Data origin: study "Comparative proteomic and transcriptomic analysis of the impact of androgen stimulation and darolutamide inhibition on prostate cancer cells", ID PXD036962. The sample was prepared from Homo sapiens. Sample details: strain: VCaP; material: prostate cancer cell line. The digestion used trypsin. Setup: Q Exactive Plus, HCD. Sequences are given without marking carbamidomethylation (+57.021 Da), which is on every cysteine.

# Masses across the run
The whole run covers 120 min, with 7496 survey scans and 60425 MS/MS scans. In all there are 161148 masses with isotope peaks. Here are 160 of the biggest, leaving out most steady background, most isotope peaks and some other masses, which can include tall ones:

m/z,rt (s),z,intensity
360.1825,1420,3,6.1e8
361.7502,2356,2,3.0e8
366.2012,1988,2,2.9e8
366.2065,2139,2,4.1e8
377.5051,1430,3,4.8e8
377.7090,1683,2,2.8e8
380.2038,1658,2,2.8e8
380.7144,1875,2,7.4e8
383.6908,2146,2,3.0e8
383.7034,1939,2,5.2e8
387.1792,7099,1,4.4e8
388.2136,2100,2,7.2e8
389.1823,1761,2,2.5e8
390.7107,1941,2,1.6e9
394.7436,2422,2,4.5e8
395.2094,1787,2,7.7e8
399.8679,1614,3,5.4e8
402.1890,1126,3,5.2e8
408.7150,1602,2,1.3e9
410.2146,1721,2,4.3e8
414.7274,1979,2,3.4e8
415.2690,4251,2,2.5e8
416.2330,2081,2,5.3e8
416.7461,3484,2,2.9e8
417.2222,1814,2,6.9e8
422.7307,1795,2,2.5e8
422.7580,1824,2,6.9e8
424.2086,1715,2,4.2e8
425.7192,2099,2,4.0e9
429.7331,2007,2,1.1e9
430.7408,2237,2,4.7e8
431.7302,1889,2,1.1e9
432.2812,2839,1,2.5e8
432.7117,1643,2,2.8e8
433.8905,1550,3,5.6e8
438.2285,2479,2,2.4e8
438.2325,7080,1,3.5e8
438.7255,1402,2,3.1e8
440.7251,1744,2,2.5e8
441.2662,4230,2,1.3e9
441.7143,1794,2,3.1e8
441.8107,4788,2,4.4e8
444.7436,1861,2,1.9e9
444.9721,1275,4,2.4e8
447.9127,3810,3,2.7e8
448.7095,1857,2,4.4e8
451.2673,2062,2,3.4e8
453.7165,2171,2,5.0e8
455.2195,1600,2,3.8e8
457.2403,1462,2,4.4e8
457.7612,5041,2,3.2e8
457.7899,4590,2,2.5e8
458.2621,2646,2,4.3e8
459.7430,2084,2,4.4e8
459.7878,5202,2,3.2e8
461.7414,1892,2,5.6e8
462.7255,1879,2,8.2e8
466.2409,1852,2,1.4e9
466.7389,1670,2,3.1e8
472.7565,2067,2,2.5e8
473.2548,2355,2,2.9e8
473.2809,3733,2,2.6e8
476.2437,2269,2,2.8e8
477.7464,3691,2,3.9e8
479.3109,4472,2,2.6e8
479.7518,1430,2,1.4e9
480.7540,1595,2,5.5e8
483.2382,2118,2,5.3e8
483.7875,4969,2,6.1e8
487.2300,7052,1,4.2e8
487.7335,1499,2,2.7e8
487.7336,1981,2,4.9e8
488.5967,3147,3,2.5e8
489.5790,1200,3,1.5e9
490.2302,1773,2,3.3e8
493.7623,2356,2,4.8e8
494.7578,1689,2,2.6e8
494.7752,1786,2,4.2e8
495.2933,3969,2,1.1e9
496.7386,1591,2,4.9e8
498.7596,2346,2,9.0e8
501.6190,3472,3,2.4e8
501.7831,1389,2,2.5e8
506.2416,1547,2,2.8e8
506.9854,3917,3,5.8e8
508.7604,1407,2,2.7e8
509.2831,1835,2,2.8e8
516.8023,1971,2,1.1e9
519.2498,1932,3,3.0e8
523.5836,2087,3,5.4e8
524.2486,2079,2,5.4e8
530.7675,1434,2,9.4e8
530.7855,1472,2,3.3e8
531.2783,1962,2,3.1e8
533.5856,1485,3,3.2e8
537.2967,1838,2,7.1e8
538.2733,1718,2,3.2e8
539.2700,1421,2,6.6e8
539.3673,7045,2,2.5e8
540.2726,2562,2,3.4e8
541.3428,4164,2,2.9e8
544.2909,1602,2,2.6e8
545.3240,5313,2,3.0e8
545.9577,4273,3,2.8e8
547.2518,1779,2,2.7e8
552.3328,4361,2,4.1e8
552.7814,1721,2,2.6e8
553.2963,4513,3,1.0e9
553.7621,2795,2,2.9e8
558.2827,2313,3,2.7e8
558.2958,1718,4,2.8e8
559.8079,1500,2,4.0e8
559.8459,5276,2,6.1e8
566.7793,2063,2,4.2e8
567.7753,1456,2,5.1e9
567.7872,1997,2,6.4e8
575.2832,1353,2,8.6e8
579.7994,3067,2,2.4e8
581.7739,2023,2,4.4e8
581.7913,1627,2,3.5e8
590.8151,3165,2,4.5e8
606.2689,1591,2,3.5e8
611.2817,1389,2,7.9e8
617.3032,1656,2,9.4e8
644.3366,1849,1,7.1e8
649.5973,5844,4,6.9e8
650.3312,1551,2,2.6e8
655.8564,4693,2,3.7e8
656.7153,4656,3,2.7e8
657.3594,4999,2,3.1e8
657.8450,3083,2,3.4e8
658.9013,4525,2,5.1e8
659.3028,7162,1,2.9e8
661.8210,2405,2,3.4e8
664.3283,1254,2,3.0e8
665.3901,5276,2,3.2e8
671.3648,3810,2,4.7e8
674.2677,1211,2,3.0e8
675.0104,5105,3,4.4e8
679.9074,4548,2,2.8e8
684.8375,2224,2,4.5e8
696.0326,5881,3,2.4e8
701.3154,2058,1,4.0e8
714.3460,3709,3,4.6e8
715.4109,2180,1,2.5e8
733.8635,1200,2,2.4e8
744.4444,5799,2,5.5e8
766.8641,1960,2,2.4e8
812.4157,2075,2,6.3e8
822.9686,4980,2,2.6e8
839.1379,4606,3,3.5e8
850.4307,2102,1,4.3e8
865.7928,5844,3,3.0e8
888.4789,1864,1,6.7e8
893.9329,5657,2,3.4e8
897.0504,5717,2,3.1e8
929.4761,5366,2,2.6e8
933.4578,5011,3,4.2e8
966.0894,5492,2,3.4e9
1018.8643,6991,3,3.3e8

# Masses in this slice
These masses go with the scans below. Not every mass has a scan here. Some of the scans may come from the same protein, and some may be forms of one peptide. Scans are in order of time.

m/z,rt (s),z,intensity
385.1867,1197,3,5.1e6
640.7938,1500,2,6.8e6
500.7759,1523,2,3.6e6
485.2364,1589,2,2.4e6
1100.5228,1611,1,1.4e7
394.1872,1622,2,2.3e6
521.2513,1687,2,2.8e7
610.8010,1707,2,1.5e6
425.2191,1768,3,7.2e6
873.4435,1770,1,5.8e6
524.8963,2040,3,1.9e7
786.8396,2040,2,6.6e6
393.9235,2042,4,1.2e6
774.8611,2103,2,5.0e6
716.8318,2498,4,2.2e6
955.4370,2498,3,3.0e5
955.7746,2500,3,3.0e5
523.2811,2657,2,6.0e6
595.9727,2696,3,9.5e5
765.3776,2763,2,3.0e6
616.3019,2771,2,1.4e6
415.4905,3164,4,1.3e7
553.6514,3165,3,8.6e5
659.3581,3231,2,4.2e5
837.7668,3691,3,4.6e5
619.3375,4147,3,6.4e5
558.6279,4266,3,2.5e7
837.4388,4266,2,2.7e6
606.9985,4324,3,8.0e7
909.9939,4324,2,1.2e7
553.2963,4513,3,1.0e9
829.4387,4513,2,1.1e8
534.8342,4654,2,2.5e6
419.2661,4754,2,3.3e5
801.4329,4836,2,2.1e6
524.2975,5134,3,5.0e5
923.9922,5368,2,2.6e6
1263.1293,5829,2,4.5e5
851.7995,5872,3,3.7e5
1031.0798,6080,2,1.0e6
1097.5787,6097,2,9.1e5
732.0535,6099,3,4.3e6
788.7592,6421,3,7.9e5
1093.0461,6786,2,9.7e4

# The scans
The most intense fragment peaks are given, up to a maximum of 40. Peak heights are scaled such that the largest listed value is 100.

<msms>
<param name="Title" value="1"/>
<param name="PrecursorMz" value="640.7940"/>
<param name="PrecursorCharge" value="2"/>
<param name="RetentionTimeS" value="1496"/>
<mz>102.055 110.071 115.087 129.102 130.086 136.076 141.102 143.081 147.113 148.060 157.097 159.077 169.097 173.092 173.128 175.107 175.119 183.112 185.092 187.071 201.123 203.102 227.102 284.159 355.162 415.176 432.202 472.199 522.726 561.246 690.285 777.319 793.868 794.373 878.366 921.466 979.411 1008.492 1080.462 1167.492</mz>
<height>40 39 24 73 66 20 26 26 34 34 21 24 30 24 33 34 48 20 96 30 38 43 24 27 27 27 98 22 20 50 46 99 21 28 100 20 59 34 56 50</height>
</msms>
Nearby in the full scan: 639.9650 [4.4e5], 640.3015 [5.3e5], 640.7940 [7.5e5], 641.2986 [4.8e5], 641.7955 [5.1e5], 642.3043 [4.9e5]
Best candidate: ISTTTSEEPCR
Posterior probability: 99%
Ion assignments:
102.055: E immonium
173.128: a2
175.107: internal-TT-CO
175.119: y1
183.112: b2-H2O
185.092: internal-TT-H2O
201.123: b2
203.102: internal-TT
227.102: internal-EP
284.159: b3-H2O
415.176: y3-NH3
432.202: y3
561.246: y4
690.285: y5
777.319: y6
878.366: y7
979.411: y8
1080.462: y9
1167.492: y10

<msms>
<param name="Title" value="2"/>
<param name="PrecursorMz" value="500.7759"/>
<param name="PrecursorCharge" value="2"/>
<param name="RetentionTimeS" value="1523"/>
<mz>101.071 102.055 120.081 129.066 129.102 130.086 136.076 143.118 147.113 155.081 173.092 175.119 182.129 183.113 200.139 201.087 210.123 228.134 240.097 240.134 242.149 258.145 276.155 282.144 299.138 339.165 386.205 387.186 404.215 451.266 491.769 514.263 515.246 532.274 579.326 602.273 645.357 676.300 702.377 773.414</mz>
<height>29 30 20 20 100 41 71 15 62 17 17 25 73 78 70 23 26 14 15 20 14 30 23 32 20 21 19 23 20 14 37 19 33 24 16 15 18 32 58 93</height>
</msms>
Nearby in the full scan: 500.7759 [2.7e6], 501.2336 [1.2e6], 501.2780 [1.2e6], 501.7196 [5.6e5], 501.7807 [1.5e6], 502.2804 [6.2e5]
Best candidate: QVAGLQQEK
Posterior probability: 99%
Ion assignments:
101.071: a1
102.055: E immonium
129.066: internal-AG
129.102: y1-H2O
130.086: y1-NH3
147.113: y1
200.139: a2
210.123: b2-H2O
228.134: b2
242.149: internal-LQ
258.145: y2-H2O
276.155: y2
282.144: b3-NH3
339.165: b4-NH3
386.205: y3-H2O
387.186: y3-NH3
404.215: y3
451.266: b5-H2O
491.769: prec-H2O++
514.263: y4-H2O
515.246: y4-NH3
532.274: y4
579.326: b6-H2O
645.357: y5
702.377: y6
773.414: y7

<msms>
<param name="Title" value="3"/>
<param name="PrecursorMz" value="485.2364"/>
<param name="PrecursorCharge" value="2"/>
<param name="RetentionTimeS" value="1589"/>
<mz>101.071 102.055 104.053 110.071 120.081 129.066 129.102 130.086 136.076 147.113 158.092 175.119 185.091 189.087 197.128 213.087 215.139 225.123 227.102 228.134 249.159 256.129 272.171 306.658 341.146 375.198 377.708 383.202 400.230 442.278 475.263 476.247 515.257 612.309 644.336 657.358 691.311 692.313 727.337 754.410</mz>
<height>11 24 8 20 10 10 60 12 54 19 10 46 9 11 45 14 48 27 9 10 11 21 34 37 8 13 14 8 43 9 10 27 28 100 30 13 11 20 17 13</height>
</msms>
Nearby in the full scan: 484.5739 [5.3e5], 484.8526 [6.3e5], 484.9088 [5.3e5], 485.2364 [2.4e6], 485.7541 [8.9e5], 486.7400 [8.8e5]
Best candidate: ELDPDQPR
Posterior probability: 99%
Ion assignments:
101.071: Q immonium
102.055: a1
158.092: y1-NH3
175.119: y1
185.091: internal-DP-CO
213.087: internal-DP
215.139: a2
225.123: b2-H2O
272.171: y2
306.658: y5++
341.146: internal-PDQ
383.202: y3-NH3
400.230: y3
515.257: y4
612.309: y5
727.337: y6

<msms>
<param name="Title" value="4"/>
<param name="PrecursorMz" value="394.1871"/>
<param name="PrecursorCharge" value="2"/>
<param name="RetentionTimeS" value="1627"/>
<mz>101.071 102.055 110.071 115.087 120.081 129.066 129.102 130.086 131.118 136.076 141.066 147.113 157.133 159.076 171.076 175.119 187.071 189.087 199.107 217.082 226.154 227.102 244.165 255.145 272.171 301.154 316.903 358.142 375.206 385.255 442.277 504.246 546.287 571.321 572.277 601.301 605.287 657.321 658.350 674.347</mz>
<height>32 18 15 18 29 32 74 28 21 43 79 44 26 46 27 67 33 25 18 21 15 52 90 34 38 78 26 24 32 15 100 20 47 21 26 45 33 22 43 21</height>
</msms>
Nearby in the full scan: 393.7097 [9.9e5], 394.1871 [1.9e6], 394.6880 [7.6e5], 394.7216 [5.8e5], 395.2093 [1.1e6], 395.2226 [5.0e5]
Best candidate: ADPEMPK
Posterior probability: 99%
Ion assignments:
102.055: E immonium
129.102: y1-H2O
130.086: y1-NH3
147.113: y1
159.076: a2
187.071: b2
226.154: y2-H2O
244.165: y2
301.154: y5++
358.142: internal-PEM
375.206: y3
504.246: y4
601.301: y5

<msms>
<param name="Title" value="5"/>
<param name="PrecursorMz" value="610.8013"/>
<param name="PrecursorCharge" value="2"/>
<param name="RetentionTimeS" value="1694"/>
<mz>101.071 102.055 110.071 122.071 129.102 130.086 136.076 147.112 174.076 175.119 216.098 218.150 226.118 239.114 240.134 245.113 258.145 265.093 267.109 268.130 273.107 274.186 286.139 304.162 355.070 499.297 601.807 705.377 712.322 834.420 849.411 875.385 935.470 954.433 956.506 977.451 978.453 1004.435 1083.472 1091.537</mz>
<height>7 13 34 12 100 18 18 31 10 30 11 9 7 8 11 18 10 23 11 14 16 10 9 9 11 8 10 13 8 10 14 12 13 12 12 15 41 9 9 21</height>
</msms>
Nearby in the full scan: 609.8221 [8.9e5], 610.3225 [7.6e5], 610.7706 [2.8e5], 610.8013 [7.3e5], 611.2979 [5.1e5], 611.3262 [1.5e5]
Best candidate: (fo)-KETEGDVTSVK
Posterior probability: 20%
Lower-ranked matches: K(fo)ETEGDVTSVK (confidence 5%)
Localization is not certain.
Ion assignments (first sequence):
102.055: E immonium
129.102: a1
130.086: y1-NH3
147.112: y1
258.145: a2
268.130: b2-H2O
286.139: b2
705.377: y7
834.420: y8
935.470: y9

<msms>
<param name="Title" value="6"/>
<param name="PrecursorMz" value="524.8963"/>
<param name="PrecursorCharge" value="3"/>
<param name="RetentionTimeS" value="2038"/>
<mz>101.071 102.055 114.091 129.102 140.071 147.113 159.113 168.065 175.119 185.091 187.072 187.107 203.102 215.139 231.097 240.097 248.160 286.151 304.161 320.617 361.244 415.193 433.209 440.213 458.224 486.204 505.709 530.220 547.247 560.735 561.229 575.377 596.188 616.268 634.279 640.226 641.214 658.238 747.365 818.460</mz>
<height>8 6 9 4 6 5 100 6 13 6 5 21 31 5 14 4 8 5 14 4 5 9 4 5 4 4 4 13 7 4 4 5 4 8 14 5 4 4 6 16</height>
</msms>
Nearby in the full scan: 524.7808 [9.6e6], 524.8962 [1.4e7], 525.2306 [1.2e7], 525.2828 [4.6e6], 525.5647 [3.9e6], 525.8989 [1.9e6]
Best candidate: SVTEQGAELSNEER + an aluminium ion in place of three protons (+23.958 Da) (site open)
Posterior probability: 90%
Ion assignments:
101.071: Q immonium
102.055: E immonium
159.113: a2
175.119: y1
187.107: b2
203.102: internal-TE-CO
231.097: internal-TE
286.151: y2-H2O
304.161: y2
415.193: y3-H2O
458.224: internal-VTEQ
486.204: y8++
505.709: y9-H2O++
530.220: y4-NH3
547.247: y4
616.268: y5-H2O
634.279: y5
747.365: y6

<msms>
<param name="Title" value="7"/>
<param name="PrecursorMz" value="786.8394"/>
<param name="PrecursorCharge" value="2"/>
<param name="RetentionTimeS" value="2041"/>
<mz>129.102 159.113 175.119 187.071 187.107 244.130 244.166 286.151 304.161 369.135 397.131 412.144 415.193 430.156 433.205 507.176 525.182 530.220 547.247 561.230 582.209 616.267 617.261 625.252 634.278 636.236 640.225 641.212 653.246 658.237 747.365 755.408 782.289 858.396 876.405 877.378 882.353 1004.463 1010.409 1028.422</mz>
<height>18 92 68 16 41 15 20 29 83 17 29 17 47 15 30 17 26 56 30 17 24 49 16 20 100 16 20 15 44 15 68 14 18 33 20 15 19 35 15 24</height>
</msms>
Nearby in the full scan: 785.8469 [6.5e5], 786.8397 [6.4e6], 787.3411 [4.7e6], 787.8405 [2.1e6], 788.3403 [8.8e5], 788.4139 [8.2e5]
Same neutral mass as scan 6, at another charge and at about the same time. A modification may sit on another residue here, which would move the fragments between the two sites. Shared peaks include scan 6's b2, y1, y2, y4, y5 and y6.
Best candidate: SVTEQGAELSNEER plus an aluminium ion in place of three protons (+23.958 Da), site not determined
Posterior probability: 90%
Ion assignments:
159.113: a2
175.119: y1
187.107: b2
286.151: y2-H2O
304.161: y2
415.193: y3-H2O
433.205: y3
530.220: y4-NH3
547.247: y4
616.267: y5-H2O
634.278: y5
747.365: y6
858.396: y7-H2O
876.405: y7
1004.463: y9

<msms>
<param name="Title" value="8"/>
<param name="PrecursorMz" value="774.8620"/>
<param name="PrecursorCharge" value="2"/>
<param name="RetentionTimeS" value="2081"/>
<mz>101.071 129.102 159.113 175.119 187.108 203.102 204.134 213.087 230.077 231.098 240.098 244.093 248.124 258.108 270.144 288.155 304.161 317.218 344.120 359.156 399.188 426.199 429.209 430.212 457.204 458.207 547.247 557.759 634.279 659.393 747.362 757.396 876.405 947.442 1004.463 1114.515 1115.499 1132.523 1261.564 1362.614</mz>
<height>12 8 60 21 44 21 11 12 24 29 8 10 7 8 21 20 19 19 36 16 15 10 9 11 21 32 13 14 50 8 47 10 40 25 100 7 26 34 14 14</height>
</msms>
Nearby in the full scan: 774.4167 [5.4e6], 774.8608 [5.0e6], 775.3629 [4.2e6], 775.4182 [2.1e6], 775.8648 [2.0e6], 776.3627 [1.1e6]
Against scan 7, the neutral mass is about 23.95 Da lighter. Shared peaks include scan 7's b2, y1, y2, y4, y5, y6, y7 and y9.
Best candidate: SVTEQGAELSNEER
Posterior probability: 99%
Ion assignments:
101.071: Q immonium
159.113: a2
175.119: y1
187.108: b2
203.102: internal-TE-CO
213.087: internal-TE-H2O
231.098: internal-TE
240.098: internal-EQ-H2O
244.093: internal-NE
258.108: internal-EQ
270.144: b3-H2O
288.155: b3
304.161: y2
359.156: internal-TEQ
399.188: b4-H2O
547.247: y4
557.759: y10-H2O++
634.279: y5
747.362: y6
876.405: y7
947.442: y8
1004.463: y9
1114.515: y10-H2O
1115.499: y10-NH3
1132.523: y10
1261.564: y11
1362.614: y12

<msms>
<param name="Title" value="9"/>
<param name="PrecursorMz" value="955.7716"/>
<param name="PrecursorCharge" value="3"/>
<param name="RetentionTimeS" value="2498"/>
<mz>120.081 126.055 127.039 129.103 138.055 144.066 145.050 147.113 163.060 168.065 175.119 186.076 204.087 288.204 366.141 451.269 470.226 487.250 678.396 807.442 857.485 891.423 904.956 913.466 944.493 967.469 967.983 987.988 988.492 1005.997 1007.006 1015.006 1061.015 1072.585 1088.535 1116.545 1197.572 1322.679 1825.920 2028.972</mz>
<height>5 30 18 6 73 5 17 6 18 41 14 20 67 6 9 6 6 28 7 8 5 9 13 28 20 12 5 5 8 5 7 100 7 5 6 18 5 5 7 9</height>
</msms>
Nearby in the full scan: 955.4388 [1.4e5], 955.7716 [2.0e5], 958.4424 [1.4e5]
Best candidate: FLNESYKHEQVYIR plus an N-glycan near 1038 Da; its composition is open, taking the precursor as the M+1 isotope peak
Posterior probability: 90%
Ion assignments:
120.081: F immonium
138.055: oxonium HexNAc fragment
144.066: oxonium HexNAc fragment
168.065: oxonium HexNAc-2H2O
175.119: y1
186.076: oxonium HexNAc-H2O
204.087: oxonium HexNAc
288.204: y2
366.141: oxonium HexHexNAc
451.269: y3
678.396: y5
807.442: y6
913.466: Y0++
944.493: y7
1015.006: Y1++
1072.585: y8
1116.545: Y2++
1197.572: Y3++
1322.679: y10
1825.920: Y0
2028.972: Y1

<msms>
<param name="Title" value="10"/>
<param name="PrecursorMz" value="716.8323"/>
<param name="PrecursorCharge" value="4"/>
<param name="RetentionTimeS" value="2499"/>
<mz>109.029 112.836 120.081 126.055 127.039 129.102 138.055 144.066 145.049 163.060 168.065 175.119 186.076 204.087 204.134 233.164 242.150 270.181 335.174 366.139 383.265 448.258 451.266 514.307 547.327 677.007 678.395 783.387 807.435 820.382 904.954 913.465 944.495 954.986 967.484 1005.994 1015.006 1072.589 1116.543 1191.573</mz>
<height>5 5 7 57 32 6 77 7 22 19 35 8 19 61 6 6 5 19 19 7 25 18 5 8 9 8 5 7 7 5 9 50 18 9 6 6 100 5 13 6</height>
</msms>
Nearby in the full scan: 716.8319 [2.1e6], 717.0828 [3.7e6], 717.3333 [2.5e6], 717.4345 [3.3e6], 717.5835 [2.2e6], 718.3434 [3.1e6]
Best candidate: FLNESYKHEQVYIR plus an N-glycan near 1038 Da; its composition is open
Posterior probability: 90%
Ion assignments:
120.081: F immonium
138.055: oxonium HexNAc fragment
144.066: oxonium HexNAc fragment
168.065: oxonium HexNAc-2H2O
175.119: y1
186.076: oxonium HexNAc-H2O
204.087: oxonium HexNAc
233.164: a2
366.139: oxonium HexHexNAc
451.266: y3
677.007: Y1+++
678.395: y5
783.387: y12++
807.435: y6
913.465: Y0++
944.495: y7
1015.006: Y1++
1072.589: y8
1116.543: Y2++

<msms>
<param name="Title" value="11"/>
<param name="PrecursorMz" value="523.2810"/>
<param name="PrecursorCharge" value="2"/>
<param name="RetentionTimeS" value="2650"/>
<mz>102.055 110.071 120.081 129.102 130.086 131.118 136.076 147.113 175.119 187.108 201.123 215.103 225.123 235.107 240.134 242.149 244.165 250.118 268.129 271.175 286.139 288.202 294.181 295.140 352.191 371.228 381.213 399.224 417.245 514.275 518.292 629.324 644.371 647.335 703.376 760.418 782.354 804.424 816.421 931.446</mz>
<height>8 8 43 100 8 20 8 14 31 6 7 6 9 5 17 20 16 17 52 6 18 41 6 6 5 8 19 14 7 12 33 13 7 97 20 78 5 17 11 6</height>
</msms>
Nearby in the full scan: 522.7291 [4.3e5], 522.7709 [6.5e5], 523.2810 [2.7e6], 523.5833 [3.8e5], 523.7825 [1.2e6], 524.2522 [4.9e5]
Best candidate: (fo)-EKIETELR
Posterior probability: 80%
Lower-ranked matches: EK(fo)IETELR (confidence 5%)
Localization is not certain.
Ion assignments (first sequence):
102.055: E immonium
175.119: y1
268.129: b2-H2O
271.175: y2-NH3
286.139: b2
288.202: y2
371.228: a3
381.213: b3-H2O
399.224: b3
417.245: y3
514.275: prec-H2O++
518.292: y4
647.335: y5
760.418: y6

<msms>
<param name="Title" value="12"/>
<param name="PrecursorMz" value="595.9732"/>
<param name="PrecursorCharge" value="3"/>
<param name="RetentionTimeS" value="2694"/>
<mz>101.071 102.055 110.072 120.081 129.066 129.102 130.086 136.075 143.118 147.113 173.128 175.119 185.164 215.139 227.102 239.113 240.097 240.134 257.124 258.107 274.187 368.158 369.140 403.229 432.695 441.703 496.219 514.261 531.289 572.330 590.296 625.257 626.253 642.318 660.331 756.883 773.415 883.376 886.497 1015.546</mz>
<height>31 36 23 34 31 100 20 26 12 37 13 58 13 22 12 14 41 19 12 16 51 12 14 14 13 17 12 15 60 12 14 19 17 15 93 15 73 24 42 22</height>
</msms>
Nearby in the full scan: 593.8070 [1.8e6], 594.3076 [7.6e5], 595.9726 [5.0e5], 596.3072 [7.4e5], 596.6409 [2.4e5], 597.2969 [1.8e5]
Best candidate: QQQEEKELLEQEVR
Posterior probability: 99%
Ion assignments:
101.071: a1
102.055: E immonium
175.119: y1
239.113: b2-H2O
240.097: b2-NH3
257.124: b2
258.107: internal-QE
274.187: y2
368.158: b3-NH3
403.229: y3
441.703: b7-H2O++
496.219: b4-H2O
514.261: y4-NH3
531.289: y4
590.296: prec-NH3+++
625.257: b5-H2O
642.318: y5-H2O
660.331: y5
756.883: y12-NH3++
773.415: y6
883.376: b7-NH3
886.497: y7
1015.546: y8

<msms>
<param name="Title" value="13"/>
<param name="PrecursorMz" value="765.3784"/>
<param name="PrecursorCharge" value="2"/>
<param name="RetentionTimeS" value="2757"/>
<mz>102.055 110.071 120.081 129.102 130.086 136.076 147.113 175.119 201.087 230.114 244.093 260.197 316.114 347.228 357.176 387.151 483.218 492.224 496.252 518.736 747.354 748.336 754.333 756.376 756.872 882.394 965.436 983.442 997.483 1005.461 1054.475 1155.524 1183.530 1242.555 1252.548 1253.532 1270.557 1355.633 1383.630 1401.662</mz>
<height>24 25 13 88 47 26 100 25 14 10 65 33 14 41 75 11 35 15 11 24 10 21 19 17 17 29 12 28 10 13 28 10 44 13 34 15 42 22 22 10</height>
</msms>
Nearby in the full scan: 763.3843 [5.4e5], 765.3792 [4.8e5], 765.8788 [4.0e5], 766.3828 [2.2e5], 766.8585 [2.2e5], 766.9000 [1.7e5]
Best candidate: ELRD(-h2o)EEQTAESIK
Posterior probability: 50%
Lower-ranked matches: E(-h2o)LRDEEQTAESIK (confidence 15%); ELRDE(-h2o)EQTAESIK (confidence 10%); ELRDEE(-h2o)QTAESIK (confidence 10%)
Localization is not certain.
Ion assignments (first sequence):
102.055: a1
129.102: y1-H2O
130.086: y1-NH3
147.113: y1
201.087: internal-AE
230.114: internal-QT
260.197: y2
347.228: y3
387.151: internal-EEQ
483.218: b8-H2O++
492.224: b8++
496.252: b4
518.736: b9-H2O++
754.333: b6
756.376: prec-H2O++
756.872: prec-H2O++ 13C
882.394: b7
965.436: b8-H2O
983.442: b8
1054.475: b9
1155.524: a10
1183.530: b10
1242.555: a11
1252.548: b11-H2O
1253.532: b11-NH3
1270.557: b11
1355.633: a12
1383.630: b12

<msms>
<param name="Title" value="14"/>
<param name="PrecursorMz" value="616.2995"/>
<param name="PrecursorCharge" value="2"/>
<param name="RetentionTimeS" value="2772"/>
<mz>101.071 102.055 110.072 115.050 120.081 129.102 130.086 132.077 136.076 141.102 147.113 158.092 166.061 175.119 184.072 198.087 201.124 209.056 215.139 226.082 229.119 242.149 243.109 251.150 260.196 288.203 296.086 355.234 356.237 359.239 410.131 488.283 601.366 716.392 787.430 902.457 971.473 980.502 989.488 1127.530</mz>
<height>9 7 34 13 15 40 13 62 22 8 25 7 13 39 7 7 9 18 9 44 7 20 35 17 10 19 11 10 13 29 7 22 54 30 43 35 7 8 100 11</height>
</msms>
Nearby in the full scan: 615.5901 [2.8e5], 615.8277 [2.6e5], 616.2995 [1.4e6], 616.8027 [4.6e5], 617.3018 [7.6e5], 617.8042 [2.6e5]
Best candidate: NQSDADLEALR
Posterior probability: 99%
Ion assignments:
101.071: Q immonium
102.055: E immonium
158.092: y1-NH3
175.119: y1
201.124: internal-DL-CO
226.082: b2-NH3
229.119: internal-DL
243.109: b2
288.203: y2
359.239: y3
488.283: y4
601.366: y5
716.392: y6
787.430: y7
902.457: y8
971.473: y9-H2O
989.488: y9

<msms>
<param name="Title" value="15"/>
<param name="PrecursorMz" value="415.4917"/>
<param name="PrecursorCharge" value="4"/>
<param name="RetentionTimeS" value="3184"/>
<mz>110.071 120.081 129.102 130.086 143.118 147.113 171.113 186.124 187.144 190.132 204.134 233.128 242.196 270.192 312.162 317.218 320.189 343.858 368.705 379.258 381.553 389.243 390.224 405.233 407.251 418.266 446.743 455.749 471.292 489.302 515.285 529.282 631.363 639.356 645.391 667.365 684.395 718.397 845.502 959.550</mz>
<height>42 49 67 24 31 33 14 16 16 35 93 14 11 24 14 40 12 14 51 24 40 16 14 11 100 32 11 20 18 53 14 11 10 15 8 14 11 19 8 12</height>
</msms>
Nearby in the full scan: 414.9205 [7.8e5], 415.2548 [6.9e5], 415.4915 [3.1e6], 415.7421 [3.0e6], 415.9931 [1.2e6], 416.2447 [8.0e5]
Best candidate: RLHPYKDFIATLGK
Posterior probability: 99%
Ion assignments:
110.071: H immonium
120.081: F immonium
129.102: y1-H2O
130.086: y1-NH3
143.118: internal-LG-CO
147.113: y1
171.113: internal-LG
186.124: y2-H2O
204.134: y2
242.196: a2
270.192: b2
317.218: y3
379.258: a3
389.243: b3-H2O
390.224: b3-NH3
407.251: b3
418.266: y4
446.743: b7-H2O++
455.749: b7++
471.292: y5-H2O
489.302: y5
529.282: b8++
667.365: b5

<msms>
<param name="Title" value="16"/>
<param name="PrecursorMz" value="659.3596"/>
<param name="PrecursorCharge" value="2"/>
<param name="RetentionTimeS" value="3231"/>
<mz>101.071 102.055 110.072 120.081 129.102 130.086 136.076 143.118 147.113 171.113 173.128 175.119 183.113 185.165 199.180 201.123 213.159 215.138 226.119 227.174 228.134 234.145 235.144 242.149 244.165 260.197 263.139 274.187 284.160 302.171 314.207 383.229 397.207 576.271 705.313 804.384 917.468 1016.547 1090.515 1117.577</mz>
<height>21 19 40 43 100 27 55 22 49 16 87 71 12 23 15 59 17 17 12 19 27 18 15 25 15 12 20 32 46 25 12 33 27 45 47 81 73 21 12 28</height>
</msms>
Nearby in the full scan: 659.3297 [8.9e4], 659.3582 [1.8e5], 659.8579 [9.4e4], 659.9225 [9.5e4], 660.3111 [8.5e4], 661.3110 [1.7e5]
Best candidate: SITVLVEGENTR
Posterior probability: 90%
Ion assignments:
102.055: E immonium
173.128: a2
175.119: y1
183.113: b2-H2O
185.165: internal-VL-CO
201.123: b2
213.159: internal-VL
215.138: internal-IT
284.160: b3-H2O
302.171: b3
314.207: internal-ITV
383.229: b4-H2O
576.271: y5
705.313: y6
804.384: y7
917.468: y8
1117.577: y10

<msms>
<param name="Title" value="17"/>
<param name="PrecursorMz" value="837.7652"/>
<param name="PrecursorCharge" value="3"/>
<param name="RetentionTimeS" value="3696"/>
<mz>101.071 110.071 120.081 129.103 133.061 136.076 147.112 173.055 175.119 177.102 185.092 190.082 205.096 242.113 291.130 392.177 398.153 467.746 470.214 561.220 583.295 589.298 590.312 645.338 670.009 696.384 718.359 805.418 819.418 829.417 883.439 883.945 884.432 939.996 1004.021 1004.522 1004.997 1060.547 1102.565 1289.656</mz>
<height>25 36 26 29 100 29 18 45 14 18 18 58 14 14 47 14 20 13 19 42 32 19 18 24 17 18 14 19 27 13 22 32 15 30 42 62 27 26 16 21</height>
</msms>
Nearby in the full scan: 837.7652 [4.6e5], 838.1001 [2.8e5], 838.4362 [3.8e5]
Best candidate: GFQHLLHTLNQPNHQLQLTTGN
Posterior probability: 99%
Ion assignments:
101.071: Q immonium
110.071: H immonium
120.081: F immonium
133.061: y1
173.055: y2-NH3
177.102: a2
190.082: y2
205.096: b2
291.130: y3
392.177: y4
467.746: b8++
470.214: b4
583.295: b5
645.338: b11++
696.384: b6
718.359: internal-PNHQLQ
819.418: b14++
883.439: b15++
883.945: b15++ 13C
939.996: b16++
1004.021: b17++
1004.522: b17++ 13C
1060.547: b18++
1102.565: b19-NH3++
1289.656: b11

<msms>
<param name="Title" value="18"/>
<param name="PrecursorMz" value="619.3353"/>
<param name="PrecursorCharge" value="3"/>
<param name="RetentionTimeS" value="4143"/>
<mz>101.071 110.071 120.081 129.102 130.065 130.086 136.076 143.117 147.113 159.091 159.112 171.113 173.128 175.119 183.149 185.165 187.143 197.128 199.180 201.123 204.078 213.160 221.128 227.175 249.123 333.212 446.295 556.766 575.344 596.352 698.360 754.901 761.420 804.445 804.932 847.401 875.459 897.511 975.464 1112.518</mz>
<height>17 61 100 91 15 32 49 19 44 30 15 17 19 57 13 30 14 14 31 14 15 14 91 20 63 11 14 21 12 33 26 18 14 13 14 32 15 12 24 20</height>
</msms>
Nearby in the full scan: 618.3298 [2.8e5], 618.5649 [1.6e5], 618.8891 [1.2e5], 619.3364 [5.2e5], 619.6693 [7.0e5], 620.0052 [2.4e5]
Best candidate: TFVLGLLHQGYHSLDR
Posterior probability: 90%
Ion assignments:
101.071: Q immonium
110.071: H immonium
120.081: F immonium
136.076: Y immonium
143.117: internal-LG-CO
171.113: internal-LG
173.128: internal-SL-CO
175.119: y1
185.165: internal-VL-CO
199.180: internal-LL-CO
201.123: internal-SL
213.160: internal-VL
221.128: a2
227.175: internal-LL
249.123: b2
556.766: y9++
698.360: y12++
754.901: y13++
847.401: y7
975.464: y8
1112.518: y9

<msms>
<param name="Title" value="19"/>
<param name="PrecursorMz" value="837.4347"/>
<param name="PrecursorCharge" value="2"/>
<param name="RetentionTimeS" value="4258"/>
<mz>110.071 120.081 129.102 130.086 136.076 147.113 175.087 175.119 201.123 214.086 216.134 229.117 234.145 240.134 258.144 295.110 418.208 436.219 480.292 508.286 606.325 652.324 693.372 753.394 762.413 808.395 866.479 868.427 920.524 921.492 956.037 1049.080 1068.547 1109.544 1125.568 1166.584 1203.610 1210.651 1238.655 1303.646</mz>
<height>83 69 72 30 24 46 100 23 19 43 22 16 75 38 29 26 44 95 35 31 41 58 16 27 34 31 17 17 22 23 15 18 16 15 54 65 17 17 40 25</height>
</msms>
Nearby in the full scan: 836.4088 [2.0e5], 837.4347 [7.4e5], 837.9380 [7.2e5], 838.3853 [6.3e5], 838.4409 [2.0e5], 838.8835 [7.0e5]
Best candidate: LSGLHGQDLFGIW(ox)SK
Posterior probability: 90%
Ion assignments:
110.071: H immonium
120.081: F immonium
129.102: y1-H2O
130.086: y1-NH3
147.113: y1
201.123: b2
216.134: y2-H2O
229.117: internal-DL
234.145: y2
240.134: b3-H2O
258.144: b3
418.208: y3-H2O
436.219: y3
480.292: a5
508.286: b5
606.325: y5
652.324: y11++
693.372: b7
753.394: y6
808.395: b8
866.479: y7
1068.547: b10
1125.568: b11
1166.584: y10
1210.651: a12
1238.655: b12
1303.646: y11

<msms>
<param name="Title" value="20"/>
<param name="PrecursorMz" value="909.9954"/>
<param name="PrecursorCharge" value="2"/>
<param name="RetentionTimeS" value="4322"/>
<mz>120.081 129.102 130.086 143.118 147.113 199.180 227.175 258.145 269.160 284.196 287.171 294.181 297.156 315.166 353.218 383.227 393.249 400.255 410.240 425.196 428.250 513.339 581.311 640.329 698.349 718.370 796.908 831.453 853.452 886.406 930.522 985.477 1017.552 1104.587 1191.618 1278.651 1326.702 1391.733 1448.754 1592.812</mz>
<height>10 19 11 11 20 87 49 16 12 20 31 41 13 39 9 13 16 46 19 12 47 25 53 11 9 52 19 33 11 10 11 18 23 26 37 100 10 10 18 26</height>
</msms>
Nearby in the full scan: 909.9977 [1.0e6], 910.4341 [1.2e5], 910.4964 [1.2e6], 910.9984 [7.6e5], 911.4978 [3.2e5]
Best candidate: ILGSGISSSSVLHGMVFK
Posterior probability: 99%
Ion assignments:
120.081: F immonium
129.102: y1-H2O
130.086: y1-NH3
147.113: y1
199.180: a2
227.175: b2
258.145: internal-LGS
284.196: b3
294.181: y2
315.166: internal-LGSG
353.218: b4-H2O
393.249: y3
400.255: a5
410.240: b5-H2O
425.196: internal-HGMV
428.250: b5
581.311: y5
718.370: y6
796.908: y16++
831.453: y7
853.452: y17++
930.522: y8
1017.552: y9
1104.587: y10
1191.618: y11
1278.651: y12
1391.733: y13
1448.754: y14
1592.812: y16

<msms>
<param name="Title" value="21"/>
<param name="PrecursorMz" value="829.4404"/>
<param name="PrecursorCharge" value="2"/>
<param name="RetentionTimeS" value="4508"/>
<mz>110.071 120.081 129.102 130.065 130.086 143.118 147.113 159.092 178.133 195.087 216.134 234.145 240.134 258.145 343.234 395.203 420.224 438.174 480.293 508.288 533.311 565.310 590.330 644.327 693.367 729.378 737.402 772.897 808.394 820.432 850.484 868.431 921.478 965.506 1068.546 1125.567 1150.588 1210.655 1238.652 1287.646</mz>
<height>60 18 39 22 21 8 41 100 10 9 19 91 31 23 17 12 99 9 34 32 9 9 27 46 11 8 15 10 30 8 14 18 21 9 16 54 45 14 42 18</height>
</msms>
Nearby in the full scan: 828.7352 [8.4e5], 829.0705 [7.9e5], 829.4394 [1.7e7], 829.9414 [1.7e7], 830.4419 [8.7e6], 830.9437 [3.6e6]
Against scan 19, the neutral mass is about 15.99 Da lighter. The peaks in common include scan 19's b5, b7, b8, b10, b11, b12, y1 and y2. Shifted by that mass: that scan's y3 to 420.224, y5 to 590.330, y6 to 737.402, y7 to 850.484, y10 to 1150.588.
Best candidate: LSGLHGQDLFGIWSK
Posterior probability: 99%
Ion assignments:
110.071: H immonium
120.081: F immonium
129.102: y1-H2O
130.086: y1-NH3
147.113: y1
159.092: W immonium
195.087: internal-HG
216.134: y2-H2O
234.145: y2
240.134: b3-H2O
258.145: b3
395.203: internal-SGLH
420.224: y3
438.174: internal-HGQD
480.293: a5
508.288: b5
533.311: y4
565.310: b6
590.330: y5
644.327: y11++
693.367: b7
729.378: y13++
737.402: y6
772.897: y14++
808.394: b8
820.432: prec-H2O++
850.484: y7
921.478: b9
965.506: y8
1068.546: b10
1125.567: b11
1150.588: y10
1210.655: a12
1238.652: b12
1287.646: y11

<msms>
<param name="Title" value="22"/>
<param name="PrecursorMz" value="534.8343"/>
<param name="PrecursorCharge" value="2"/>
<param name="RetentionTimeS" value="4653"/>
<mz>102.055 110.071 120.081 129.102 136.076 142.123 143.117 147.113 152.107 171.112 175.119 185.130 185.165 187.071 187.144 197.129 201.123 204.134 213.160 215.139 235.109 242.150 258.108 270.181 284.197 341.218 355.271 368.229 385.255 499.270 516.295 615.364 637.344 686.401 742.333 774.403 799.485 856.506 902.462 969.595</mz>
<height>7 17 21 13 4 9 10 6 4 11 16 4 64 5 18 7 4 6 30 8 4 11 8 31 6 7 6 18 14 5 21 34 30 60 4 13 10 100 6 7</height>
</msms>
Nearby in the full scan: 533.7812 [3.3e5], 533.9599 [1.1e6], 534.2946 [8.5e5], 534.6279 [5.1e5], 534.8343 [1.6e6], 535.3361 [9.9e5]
Best candidate: VLGLAVMPLR
Posterior probability: 99%
Ion assignments:
143.117: internal-LG-CO
171.112: internal-LG
175.119: y1
185.130: internal-LA
185.165: a2
213.160: b2
242.150: internal-GLA
270.181: b3
284.197: internal-LGL
341.218: internal-GLAV
368.229: y3-NH3
385.255: y3
499.270: y4-NH3
516.295: y4
615.364: y5
686.401: y6
799.485: y7
856.506: y8
969.595: y9

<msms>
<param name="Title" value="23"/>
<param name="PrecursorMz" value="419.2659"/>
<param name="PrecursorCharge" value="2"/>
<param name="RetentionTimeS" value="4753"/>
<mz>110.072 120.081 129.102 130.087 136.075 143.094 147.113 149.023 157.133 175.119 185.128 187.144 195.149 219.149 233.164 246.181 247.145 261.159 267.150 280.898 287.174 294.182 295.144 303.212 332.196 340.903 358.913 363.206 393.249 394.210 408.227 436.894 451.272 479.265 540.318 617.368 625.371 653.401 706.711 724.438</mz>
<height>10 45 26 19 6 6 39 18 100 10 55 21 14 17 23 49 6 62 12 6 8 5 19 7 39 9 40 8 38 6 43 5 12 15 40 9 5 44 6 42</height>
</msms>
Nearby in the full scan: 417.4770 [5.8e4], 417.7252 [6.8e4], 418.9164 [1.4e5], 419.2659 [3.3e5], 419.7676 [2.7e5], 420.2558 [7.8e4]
Best candidate: LALFFVK
Posterior probability: 99%
Ion assignments:
120.081: F immonium
129.102: y1-H2O
130.087: y1-NH3
147.113: y1
157.133: a2
185.128: b2
219.149: internal-FV-CO
233.164: internal-LF-CO
246.181: y2
247.145: internal-FV
261.159: internal-LF
267.150: internal-FF-CO
295.144: internal-FF
332.196: internal-ALF
393.249: y3
394.210: internal-FFV
408.227: internal-LFF
479.265: internal-ALFF
540.318: y4
653.401: y5
724.438: y6

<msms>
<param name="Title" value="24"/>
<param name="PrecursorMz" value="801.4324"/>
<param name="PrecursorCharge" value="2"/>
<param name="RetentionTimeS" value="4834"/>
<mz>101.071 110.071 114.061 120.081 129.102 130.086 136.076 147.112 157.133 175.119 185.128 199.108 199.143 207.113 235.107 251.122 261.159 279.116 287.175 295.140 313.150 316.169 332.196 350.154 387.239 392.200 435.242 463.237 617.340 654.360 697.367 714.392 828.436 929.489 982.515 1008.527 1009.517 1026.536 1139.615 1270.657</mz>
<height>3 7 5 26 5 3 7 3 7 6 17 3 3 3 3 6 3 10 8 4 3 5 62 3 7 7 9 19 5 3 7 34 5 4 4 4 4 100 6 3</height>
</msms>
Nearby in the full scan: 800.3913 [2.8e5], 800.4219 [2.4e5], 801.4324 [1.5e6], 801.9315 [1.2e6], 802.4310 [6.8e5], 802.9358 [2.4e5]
Best candidate: AIFMIPTNPPPTFR
Posterior probability: 99%
Ion assignments:
120.081: F immonium
157.133: a2
175.119: y1
185.128: b2
199.108: internal-PT
251.122: internal-FM-CO
261.159: internal-IF
279.116: internal-FM
295.140: internal-PTN-H2O
313.150: internal-PTN
332.196: b3
392.200: internal-IFM
435.242: a4
463.237: b4
617.340: y5
697.367: y6-NH3
714.392: y6
828.436: y7
929.489: y8
1008.527: y9-H2O
1009.517: y9-NH3
1026.536: y9
1139.615: y10
1270.657: y11

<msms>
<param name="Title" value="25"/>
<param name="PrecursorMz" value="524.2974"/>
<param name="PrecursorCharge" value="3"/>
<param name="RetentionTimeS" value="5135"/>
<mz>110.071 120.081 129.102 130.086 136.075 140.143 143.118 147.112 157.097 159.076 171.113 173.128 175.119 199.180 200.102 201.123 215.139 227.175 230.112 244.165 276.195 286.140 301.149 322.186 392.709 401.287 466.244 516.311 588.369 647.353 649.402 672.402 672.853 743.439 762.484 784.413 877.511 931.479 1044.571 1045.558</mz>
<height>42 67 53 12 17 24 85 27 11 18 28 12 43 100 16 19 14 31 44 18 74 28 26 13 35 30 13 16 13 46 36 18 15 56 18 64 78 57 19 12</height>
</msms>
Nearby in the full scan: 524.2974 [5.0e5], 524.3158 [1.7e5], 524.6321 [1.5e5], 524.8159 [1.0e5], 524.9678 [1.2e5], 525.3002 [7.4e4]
Best candidate: LLTGAALFHMDLLR
Posterior probability: 99%
Ion assignments:
110.071: H immonium
120.081: F immonium
159.076: internal-TG
175.119: y1
199.180: a2
200.102: internal-GAA
215.139: internal-LT
227.175: b2
230.112: internal-TGA
301.149: internal-TGAA
392.709: y6++
401.287: y3
466.244: y7++
516.311: y4
647.353: y5
672.853: y12++
784.413: y6
931.479: y7
1044.571: y8

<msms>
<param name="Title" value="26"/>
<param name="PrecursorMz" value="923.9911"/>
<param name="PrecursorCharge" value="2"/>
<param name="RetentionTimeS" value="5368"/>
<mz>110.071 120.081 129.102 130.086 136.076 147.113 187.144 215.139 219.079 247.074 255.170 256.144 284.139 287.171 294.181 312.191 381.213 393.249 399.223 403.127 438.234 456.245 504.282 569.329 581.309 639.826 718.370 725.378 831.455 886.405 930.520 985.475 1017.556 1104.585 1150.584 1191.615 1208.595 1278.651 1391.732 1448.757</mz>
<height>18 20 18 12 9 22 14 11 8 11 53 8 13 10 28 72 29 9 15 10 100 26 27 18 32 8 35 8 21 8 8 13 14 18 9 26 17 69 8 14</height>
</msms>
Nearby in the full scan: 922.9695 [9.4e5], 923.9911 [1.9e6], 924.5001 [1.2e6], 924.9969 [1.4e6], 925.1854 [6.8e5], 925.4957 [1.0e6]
Relative to scan 20, the neutral mass is about 27.99 Da heavier. Recurring here: that scan's y7, y8, y9, y10, y11, y12, y13 and y14. Moved by the same mass: that scan's b2 to 255.170, b3 to 312.191, b5 to 456.245.
Best candidate: (fo)-ILGSGISSSSVLHGMVFK
Posterior probability: 90%
Ion assignments:
110.071: H immonium
120.081: F immonium
129.102: y1-H2O
130.086: y1-NH3
147.113: y1
255.170: b2
294.181: y2
312.191: b3
381.213: b4-H2O
393.249: y3
399.223: b4
438.234: b5-H2O
456.245: b5
569.329: b6
581.309: y5
639.826: y12++
718.370: y6
725.378: b8-H2O
831.455: y7
930.520: y8
1017.556: y9
1104.585: y10
1191.615: y11
1278.651: y12
1391.732: y13
1448.757: y14

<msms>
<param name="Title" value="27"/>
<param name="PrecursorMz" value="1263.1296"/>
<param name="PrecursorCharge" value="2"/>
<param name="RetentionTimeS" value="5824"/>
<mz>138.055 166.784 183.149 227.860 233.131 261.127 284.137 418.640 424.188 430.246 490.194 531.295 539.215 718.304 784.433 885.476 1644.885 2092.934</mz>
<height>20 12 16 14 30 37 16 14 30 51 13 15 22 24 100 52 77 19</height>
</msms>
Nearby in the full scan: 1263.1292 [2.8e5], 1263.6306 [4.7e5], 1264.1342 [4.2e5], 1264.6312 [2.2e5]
Best candidate: M(ox)LYDDAGVPISAMFITPGVTPWK
Posterior probability: 90%
Ion assignments:
233.131: a2
261.127: b2
284.137: internal-PW
424.188: b3
430.246: y3
531.295: y4
539.215: b4
718.304: b7-CH4SO
784.433: y7
885.476: y8
1644.885: y15

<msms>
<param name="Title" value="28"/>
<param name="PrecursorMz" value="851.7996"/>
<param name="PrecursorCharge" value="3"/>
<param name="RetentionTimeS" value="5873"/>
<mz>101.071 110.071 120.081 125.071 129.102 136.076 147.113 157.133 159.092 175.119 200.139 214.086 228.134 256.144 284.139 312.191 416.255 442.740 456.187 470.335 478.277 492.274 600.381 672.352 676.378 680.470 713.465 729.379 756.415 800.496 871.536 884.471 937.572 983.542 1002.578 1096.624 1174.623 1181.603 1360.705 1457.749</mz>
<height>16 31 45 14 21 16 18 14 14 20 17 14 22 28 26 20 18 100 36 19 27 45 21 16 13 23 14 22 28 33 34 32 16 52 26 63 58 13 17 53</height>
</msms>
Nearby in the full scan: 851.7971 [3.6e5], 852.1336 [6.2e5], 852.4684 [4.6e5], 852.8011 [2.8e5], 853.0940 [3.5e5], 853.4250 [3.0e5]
Best candidate: (fo)-IGLIHGHQVIPWGDMASLALLQR
Posterior probability: 85%
Ion assignments:
101.071: Q immonium
110.071: H immonium
159.092: W immonium
175.119: y1
200.139: internal-QV-CO
228.134: internal-QV
256.144: internal-PW-CO
284.139: internal-PW
312.191: b3
442.740: b8++
456.187: internal-PWGD
478.277: internal-HQVI
492.274: b9++
600.381: y5
713.465: y6
729.379: y13++
756.415: b7
800.496: y7
871.536: y8
884.471: b8
983.542: b9
1002.578: y9
1096.624: b10
1174.623: y11
1360.705: y12
1457.749: y13

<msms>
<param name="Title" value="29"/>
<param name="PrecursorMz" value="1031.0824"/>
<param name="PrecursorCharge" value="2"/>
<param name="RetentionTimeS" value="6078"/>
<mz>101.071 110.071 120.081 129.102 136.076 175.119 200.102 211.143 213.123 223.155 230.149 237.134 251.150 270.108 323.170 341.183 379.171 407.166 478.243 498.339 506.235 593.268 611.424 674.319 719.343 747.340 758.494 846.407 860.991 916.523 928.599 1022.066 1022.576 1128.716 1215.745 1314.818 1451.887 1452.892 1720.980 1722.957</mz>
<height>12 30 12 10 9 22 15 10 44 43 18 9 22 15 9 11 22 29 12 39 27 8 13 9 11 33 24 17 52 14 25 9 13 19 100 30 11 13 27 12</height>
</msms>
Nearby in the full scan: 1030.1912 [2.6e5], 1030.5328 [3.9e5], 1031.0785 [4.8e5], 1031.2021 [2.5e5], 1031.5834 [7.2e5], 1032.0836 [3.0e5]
Best candidate: (fo)-IAQPGDHVSVTGIFLPILR
Posterior probability: 80%
Ion assignments:
101.071: Q immonium
110.071: H immonium
120.081: F immonium
175.119: y1
200.102: internal-AQ
211.143: internal-LP
213.123: b2
237.134: internal-HV
270.108: internal-PGD
323.170: b3-H2O
341.183: b3
407.166: internal-PGDH
498.339: y4
506.235: internal-PGDHV
593.268: internal-PGDHVS
611.424: y5
719.343: a7
747.340: b7
758.494: y6
846.407: b8
860.991: y16++
928.599: y8
1022.066: prec-H2O++
1022.576: prec-NH3++
1128.716: y10
1215.745: y11
1314.818: y12
1451.887: y13
1452.892: y13 13C
1720.980: y16

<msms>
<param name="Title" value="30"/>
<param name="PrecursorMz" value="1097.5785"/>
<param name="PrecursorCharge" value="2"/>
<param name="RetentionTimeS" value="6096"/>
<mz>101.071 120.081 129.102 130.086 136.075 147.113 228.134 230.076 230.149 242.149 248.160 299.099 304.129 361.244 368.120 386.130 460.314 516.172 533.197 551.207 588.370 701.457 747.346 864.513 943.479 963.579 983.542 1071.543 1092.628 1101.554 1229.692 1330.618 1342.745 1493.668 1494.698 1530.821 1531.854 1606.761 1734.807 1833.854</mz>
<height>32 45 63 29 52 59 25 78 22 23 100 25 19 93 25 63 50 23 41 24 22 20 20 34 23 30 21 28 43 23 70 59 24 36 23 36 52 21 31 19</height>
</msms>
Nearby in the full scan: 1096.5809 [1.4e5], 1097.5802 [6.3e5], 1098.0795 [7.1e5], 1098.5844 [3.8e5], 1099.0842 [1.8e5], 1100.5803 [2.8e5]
Best candidate: NDSSFLSTLHEVYLQVLTK
Posterior probability: 99%
Ion assignments:
101.071: Q immonium
120.081: F immonium
129.102: y1-H2O
130.086: y1-NH3
136.075: Y immonium
147.113: y1
228.134: internal-QV
230.076: b2
230.149: y2-H2O
242.149: internal-LQ
248.160: y2
299.099: b3-H2O
361.244: y3
386.130: b4-H2O
460.314: y4
533.197: b5-H2O
551.207: b5
588.370: y5
701.457: y6
747.346: b13++
864.513: y7
963.579: y8
1092.628: y9
1229.692: y10
1330.618: b12
1493.668: b13
1606.761: b14
1734.807: b15

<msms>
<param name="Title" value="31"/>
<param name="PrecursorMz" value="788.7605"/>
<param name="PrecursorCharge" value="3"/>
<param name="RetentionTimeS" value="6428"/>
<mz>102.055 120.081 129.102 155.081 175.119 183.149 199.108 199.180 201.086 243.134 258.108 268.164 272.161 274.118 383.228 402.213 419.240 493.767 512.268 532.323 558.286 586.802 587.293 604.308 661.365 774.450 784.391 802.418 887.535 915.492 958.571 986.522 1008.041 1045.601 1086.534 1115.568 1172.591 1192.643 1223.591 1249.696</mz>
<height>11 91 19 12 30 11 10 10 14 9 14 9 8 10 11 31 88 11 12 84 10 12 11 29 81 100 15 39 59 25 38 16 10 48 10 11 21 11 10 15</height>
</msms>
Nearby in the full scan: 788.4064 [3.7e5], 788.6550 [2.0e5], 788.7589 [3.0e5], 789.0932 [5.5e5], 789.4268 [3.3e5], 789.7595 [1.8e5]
Best candidate: KQFEAPTLAEGFSAILEIPFR
Posterior probability: 99%
Ion assignments:
102.055: E immonium
120.081: b2-H2O++
175.119: y1
199.108: internal-PT
201.086: internal-EA
243.134: internal-LE
258.108: internal-AEG
272.161: internal-SAI
383.228: internal-APTL
402.213: y3-NH3
419.240: y3
493.767: b9++
512.268: internal-PTLAE
532.323: y4
558.286: b10++
586.802: b11++
604.308: b5
661.365: y5
774.450: y6
784.391: b7-H2O
887.535: y7
915.492: b8
958.571: y8
986.522: b9
1045.601: y9
1115.568: b10
1172.591: b11
1249.696: y11

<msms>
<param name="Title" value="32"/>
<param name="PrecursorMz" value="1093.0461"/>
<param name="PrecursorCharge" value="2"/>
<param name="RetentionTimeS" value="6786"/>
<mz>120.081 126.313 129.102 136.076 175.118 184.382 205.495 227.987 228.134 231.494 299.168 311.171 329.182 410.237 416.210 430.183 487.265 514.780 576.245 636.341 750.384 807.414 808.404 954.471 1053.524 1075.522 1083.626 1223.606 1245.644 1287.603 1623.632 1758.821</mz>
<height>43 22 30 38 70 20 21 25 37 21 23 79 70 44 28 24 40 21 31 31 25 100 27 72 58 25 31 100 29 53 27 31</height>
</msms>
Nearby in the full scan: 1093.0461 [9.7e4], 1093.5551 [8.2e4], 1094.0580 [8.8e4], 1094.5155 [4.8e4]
Best candidate: LNTVLDELSM(ox)VFGNSFQVR
Posterior probability: 90%
Ion assignments:
120.081: F immonium
175.118: y1
228.134: b2
311.171: b3-H2O
329.182: b3
410.237: b4-H2O
636.341: y5
750.384: y6
807.414: y7
954.471: y8
1053.524: y9
1223.606: y11-CH4SO
1287.603: y11

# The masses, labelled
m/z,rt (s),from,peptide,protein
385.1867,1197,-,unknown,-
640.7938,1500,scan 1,ISTTTSEEPCR,TBX3
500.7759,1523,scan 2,QVAGLQQEK,FYCO1
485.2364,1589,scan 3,ELDPDQPR,INTS6
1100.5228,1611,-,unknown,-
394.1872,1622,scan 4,ADPEMPK,TBX3 (or a close relative)
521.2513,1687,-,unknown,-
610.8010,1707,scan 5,(fo)-KETEGDVTSVK (only a guess),"CCT8, if the peptide is right"
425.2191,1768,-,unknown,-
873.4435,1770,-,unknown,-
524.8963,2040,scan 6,SVTEQGAELSNEER + an aluminium ion in place of three protons (+23.958 Da) (site open),YWHAZ
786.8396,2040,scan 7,"SVTEQGAELSNEER plus an aluminium ion in place of three protons (+23.958 Da), site not determined",YWHAZ
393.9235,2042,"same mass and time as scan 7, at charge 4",SVTEQGAELSNEER with an aluminium ion in place of three protons (+23.958 Da) (unlocalised),YWHAZ
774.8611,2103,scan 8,SVTEQGAELSNEER,YWHAZ
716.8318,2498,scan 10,FLNESYKHEQVYIR plus an N-glycan near 1038 Da; its composition is open,ACP3
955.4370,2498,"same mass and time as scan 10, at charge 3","FLNESYKHEQVYIR with an N-glycan of about 1038 Da, composition not settled",ACP3
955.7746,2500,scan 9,"FLNESYKHEQVYIR plus an N-glycan near 1038 Da; its composition is open, taking the precursor as the M+1 isotope peak",ACP3
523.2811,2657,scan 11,(fo)-EKIETELR (site uncertain),YWHAZ
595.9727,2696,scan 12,QQQEEKELLEQEVR,FYCO1
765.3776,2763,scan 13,ELRD(-h2o)EEQTAESIK (site uncertain),MCM6
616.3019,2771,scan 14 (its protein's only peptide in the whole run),NQSDADLEALR,TP53BP2 (rests on one peptide)
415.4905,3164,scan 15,RLHPYKDFIATLGK,ACP3
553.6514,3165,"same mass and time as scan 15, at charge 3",RLHPYKDFIATLGK,ACP3
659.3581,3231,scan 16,SITVLVEGENTR,MCM7
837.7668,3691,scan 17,GFQHLLHTLNQPNHQLQLTTGN,"SERPINA1 of Bos taurus, a contaminant"
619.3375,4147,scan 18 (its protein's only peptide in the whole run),TFVLGLLHQGYHSLDR,USP38 (rests on one peptide)
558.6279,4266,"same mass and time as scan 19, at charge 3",LSGLHGQDLFGIW(ox)SK,ACP3
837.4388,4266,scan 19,LSGLHGQDLFGIW(ox)SK,ACP3
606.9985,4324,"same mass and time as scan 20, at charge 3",ILGSGISSSSVLHGMVFK,CCT8
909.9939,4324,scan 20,ILGSGISSSSVLHGMVFK,CCT8
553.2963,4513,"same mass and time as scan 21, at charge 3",LSGLHGQDLFGIWSK,ACP3
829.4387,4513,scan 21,LSGLHGQDLFGIWSK,ACP3
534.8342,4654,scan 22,VLGLAVMPLR,UNC13B
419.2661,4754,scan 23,LALFFVK,ZSWIM9 (or a close relative)
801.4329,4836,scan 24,AIFMIPTNPPPTFR,STK3 (or a close relative)
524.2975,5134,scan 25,LLTGAALFHMDLLR,ZSWIM9
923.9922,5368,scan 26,(fo)-ILGSGISSSSVLHGMVFK,CCT8
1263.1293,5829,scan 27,M(ox)LYDDAGVPISAMFITPGVTPWK,SMPDL3B
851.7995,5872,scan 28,(fo)-IGLIHGHQVIPWGDMASLALLQR,VPS29
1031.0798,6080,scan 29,(fo)-IAQPGDHVSVTGIFLPILR (uncertain),"MCM7, if the peptide is right"
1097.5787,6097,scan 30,NDSSFLSTLHEVYLQVLTK,DCP1A
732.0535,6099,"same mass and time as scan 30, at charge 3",NDSSFLSTLHEVYLQVLTK,DCP1A
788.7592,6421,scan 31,KQFEAPTLAEGFSAILEIPFR,PNKP
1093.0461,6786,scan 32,LNTVLDELSM(ox)VFGNSFQVR,UNC13B

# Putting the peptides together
- Scans 1 and 4: 2 peptides of T-box transcription factor TBX3 (TBX3, O15119). These scans cover residues 176-182 and 395-405 of its 743 residues. 1 of the peptides could also come from a close relative.
- Scans 2 and 12: 2 peptides of FYVE and coiled-coil domain-containing protein 1 (FYCO1, Q9BQS8). These scans cover residues 496-509 and 950-958 of its 1478 residues.
- Scans 6, 7, 8 and 11: 2 peptides of 14-3-3 protein zeta/delta (YWHAZ, P63104). These scans cover residues 28-41 and 84-91 of its 245 residues.
- Scans 9, 10, 15, 19 and 21: 3 peptides of Prostatic acid phosphatase (ACP3, P15309). These scans cover residues 92-105 and 180-208 of its 386 residues.
- Scans 22 and 32: 2 peptides of Protein unc-13 homolog B (UNC13B, O14795). These scans cover residues 1211-1229 and 1525-1534 of its 1591 residues.
- Scans 23 and 25: 2 peptides of Isoform 2 of Uncharacterized protein ZSWIM9 (ZSWIM9, Q86XI8-2). These scans cover residues 42-48 and 898-911 of its 920 residues. 1 of the peptides could also come from a close relative.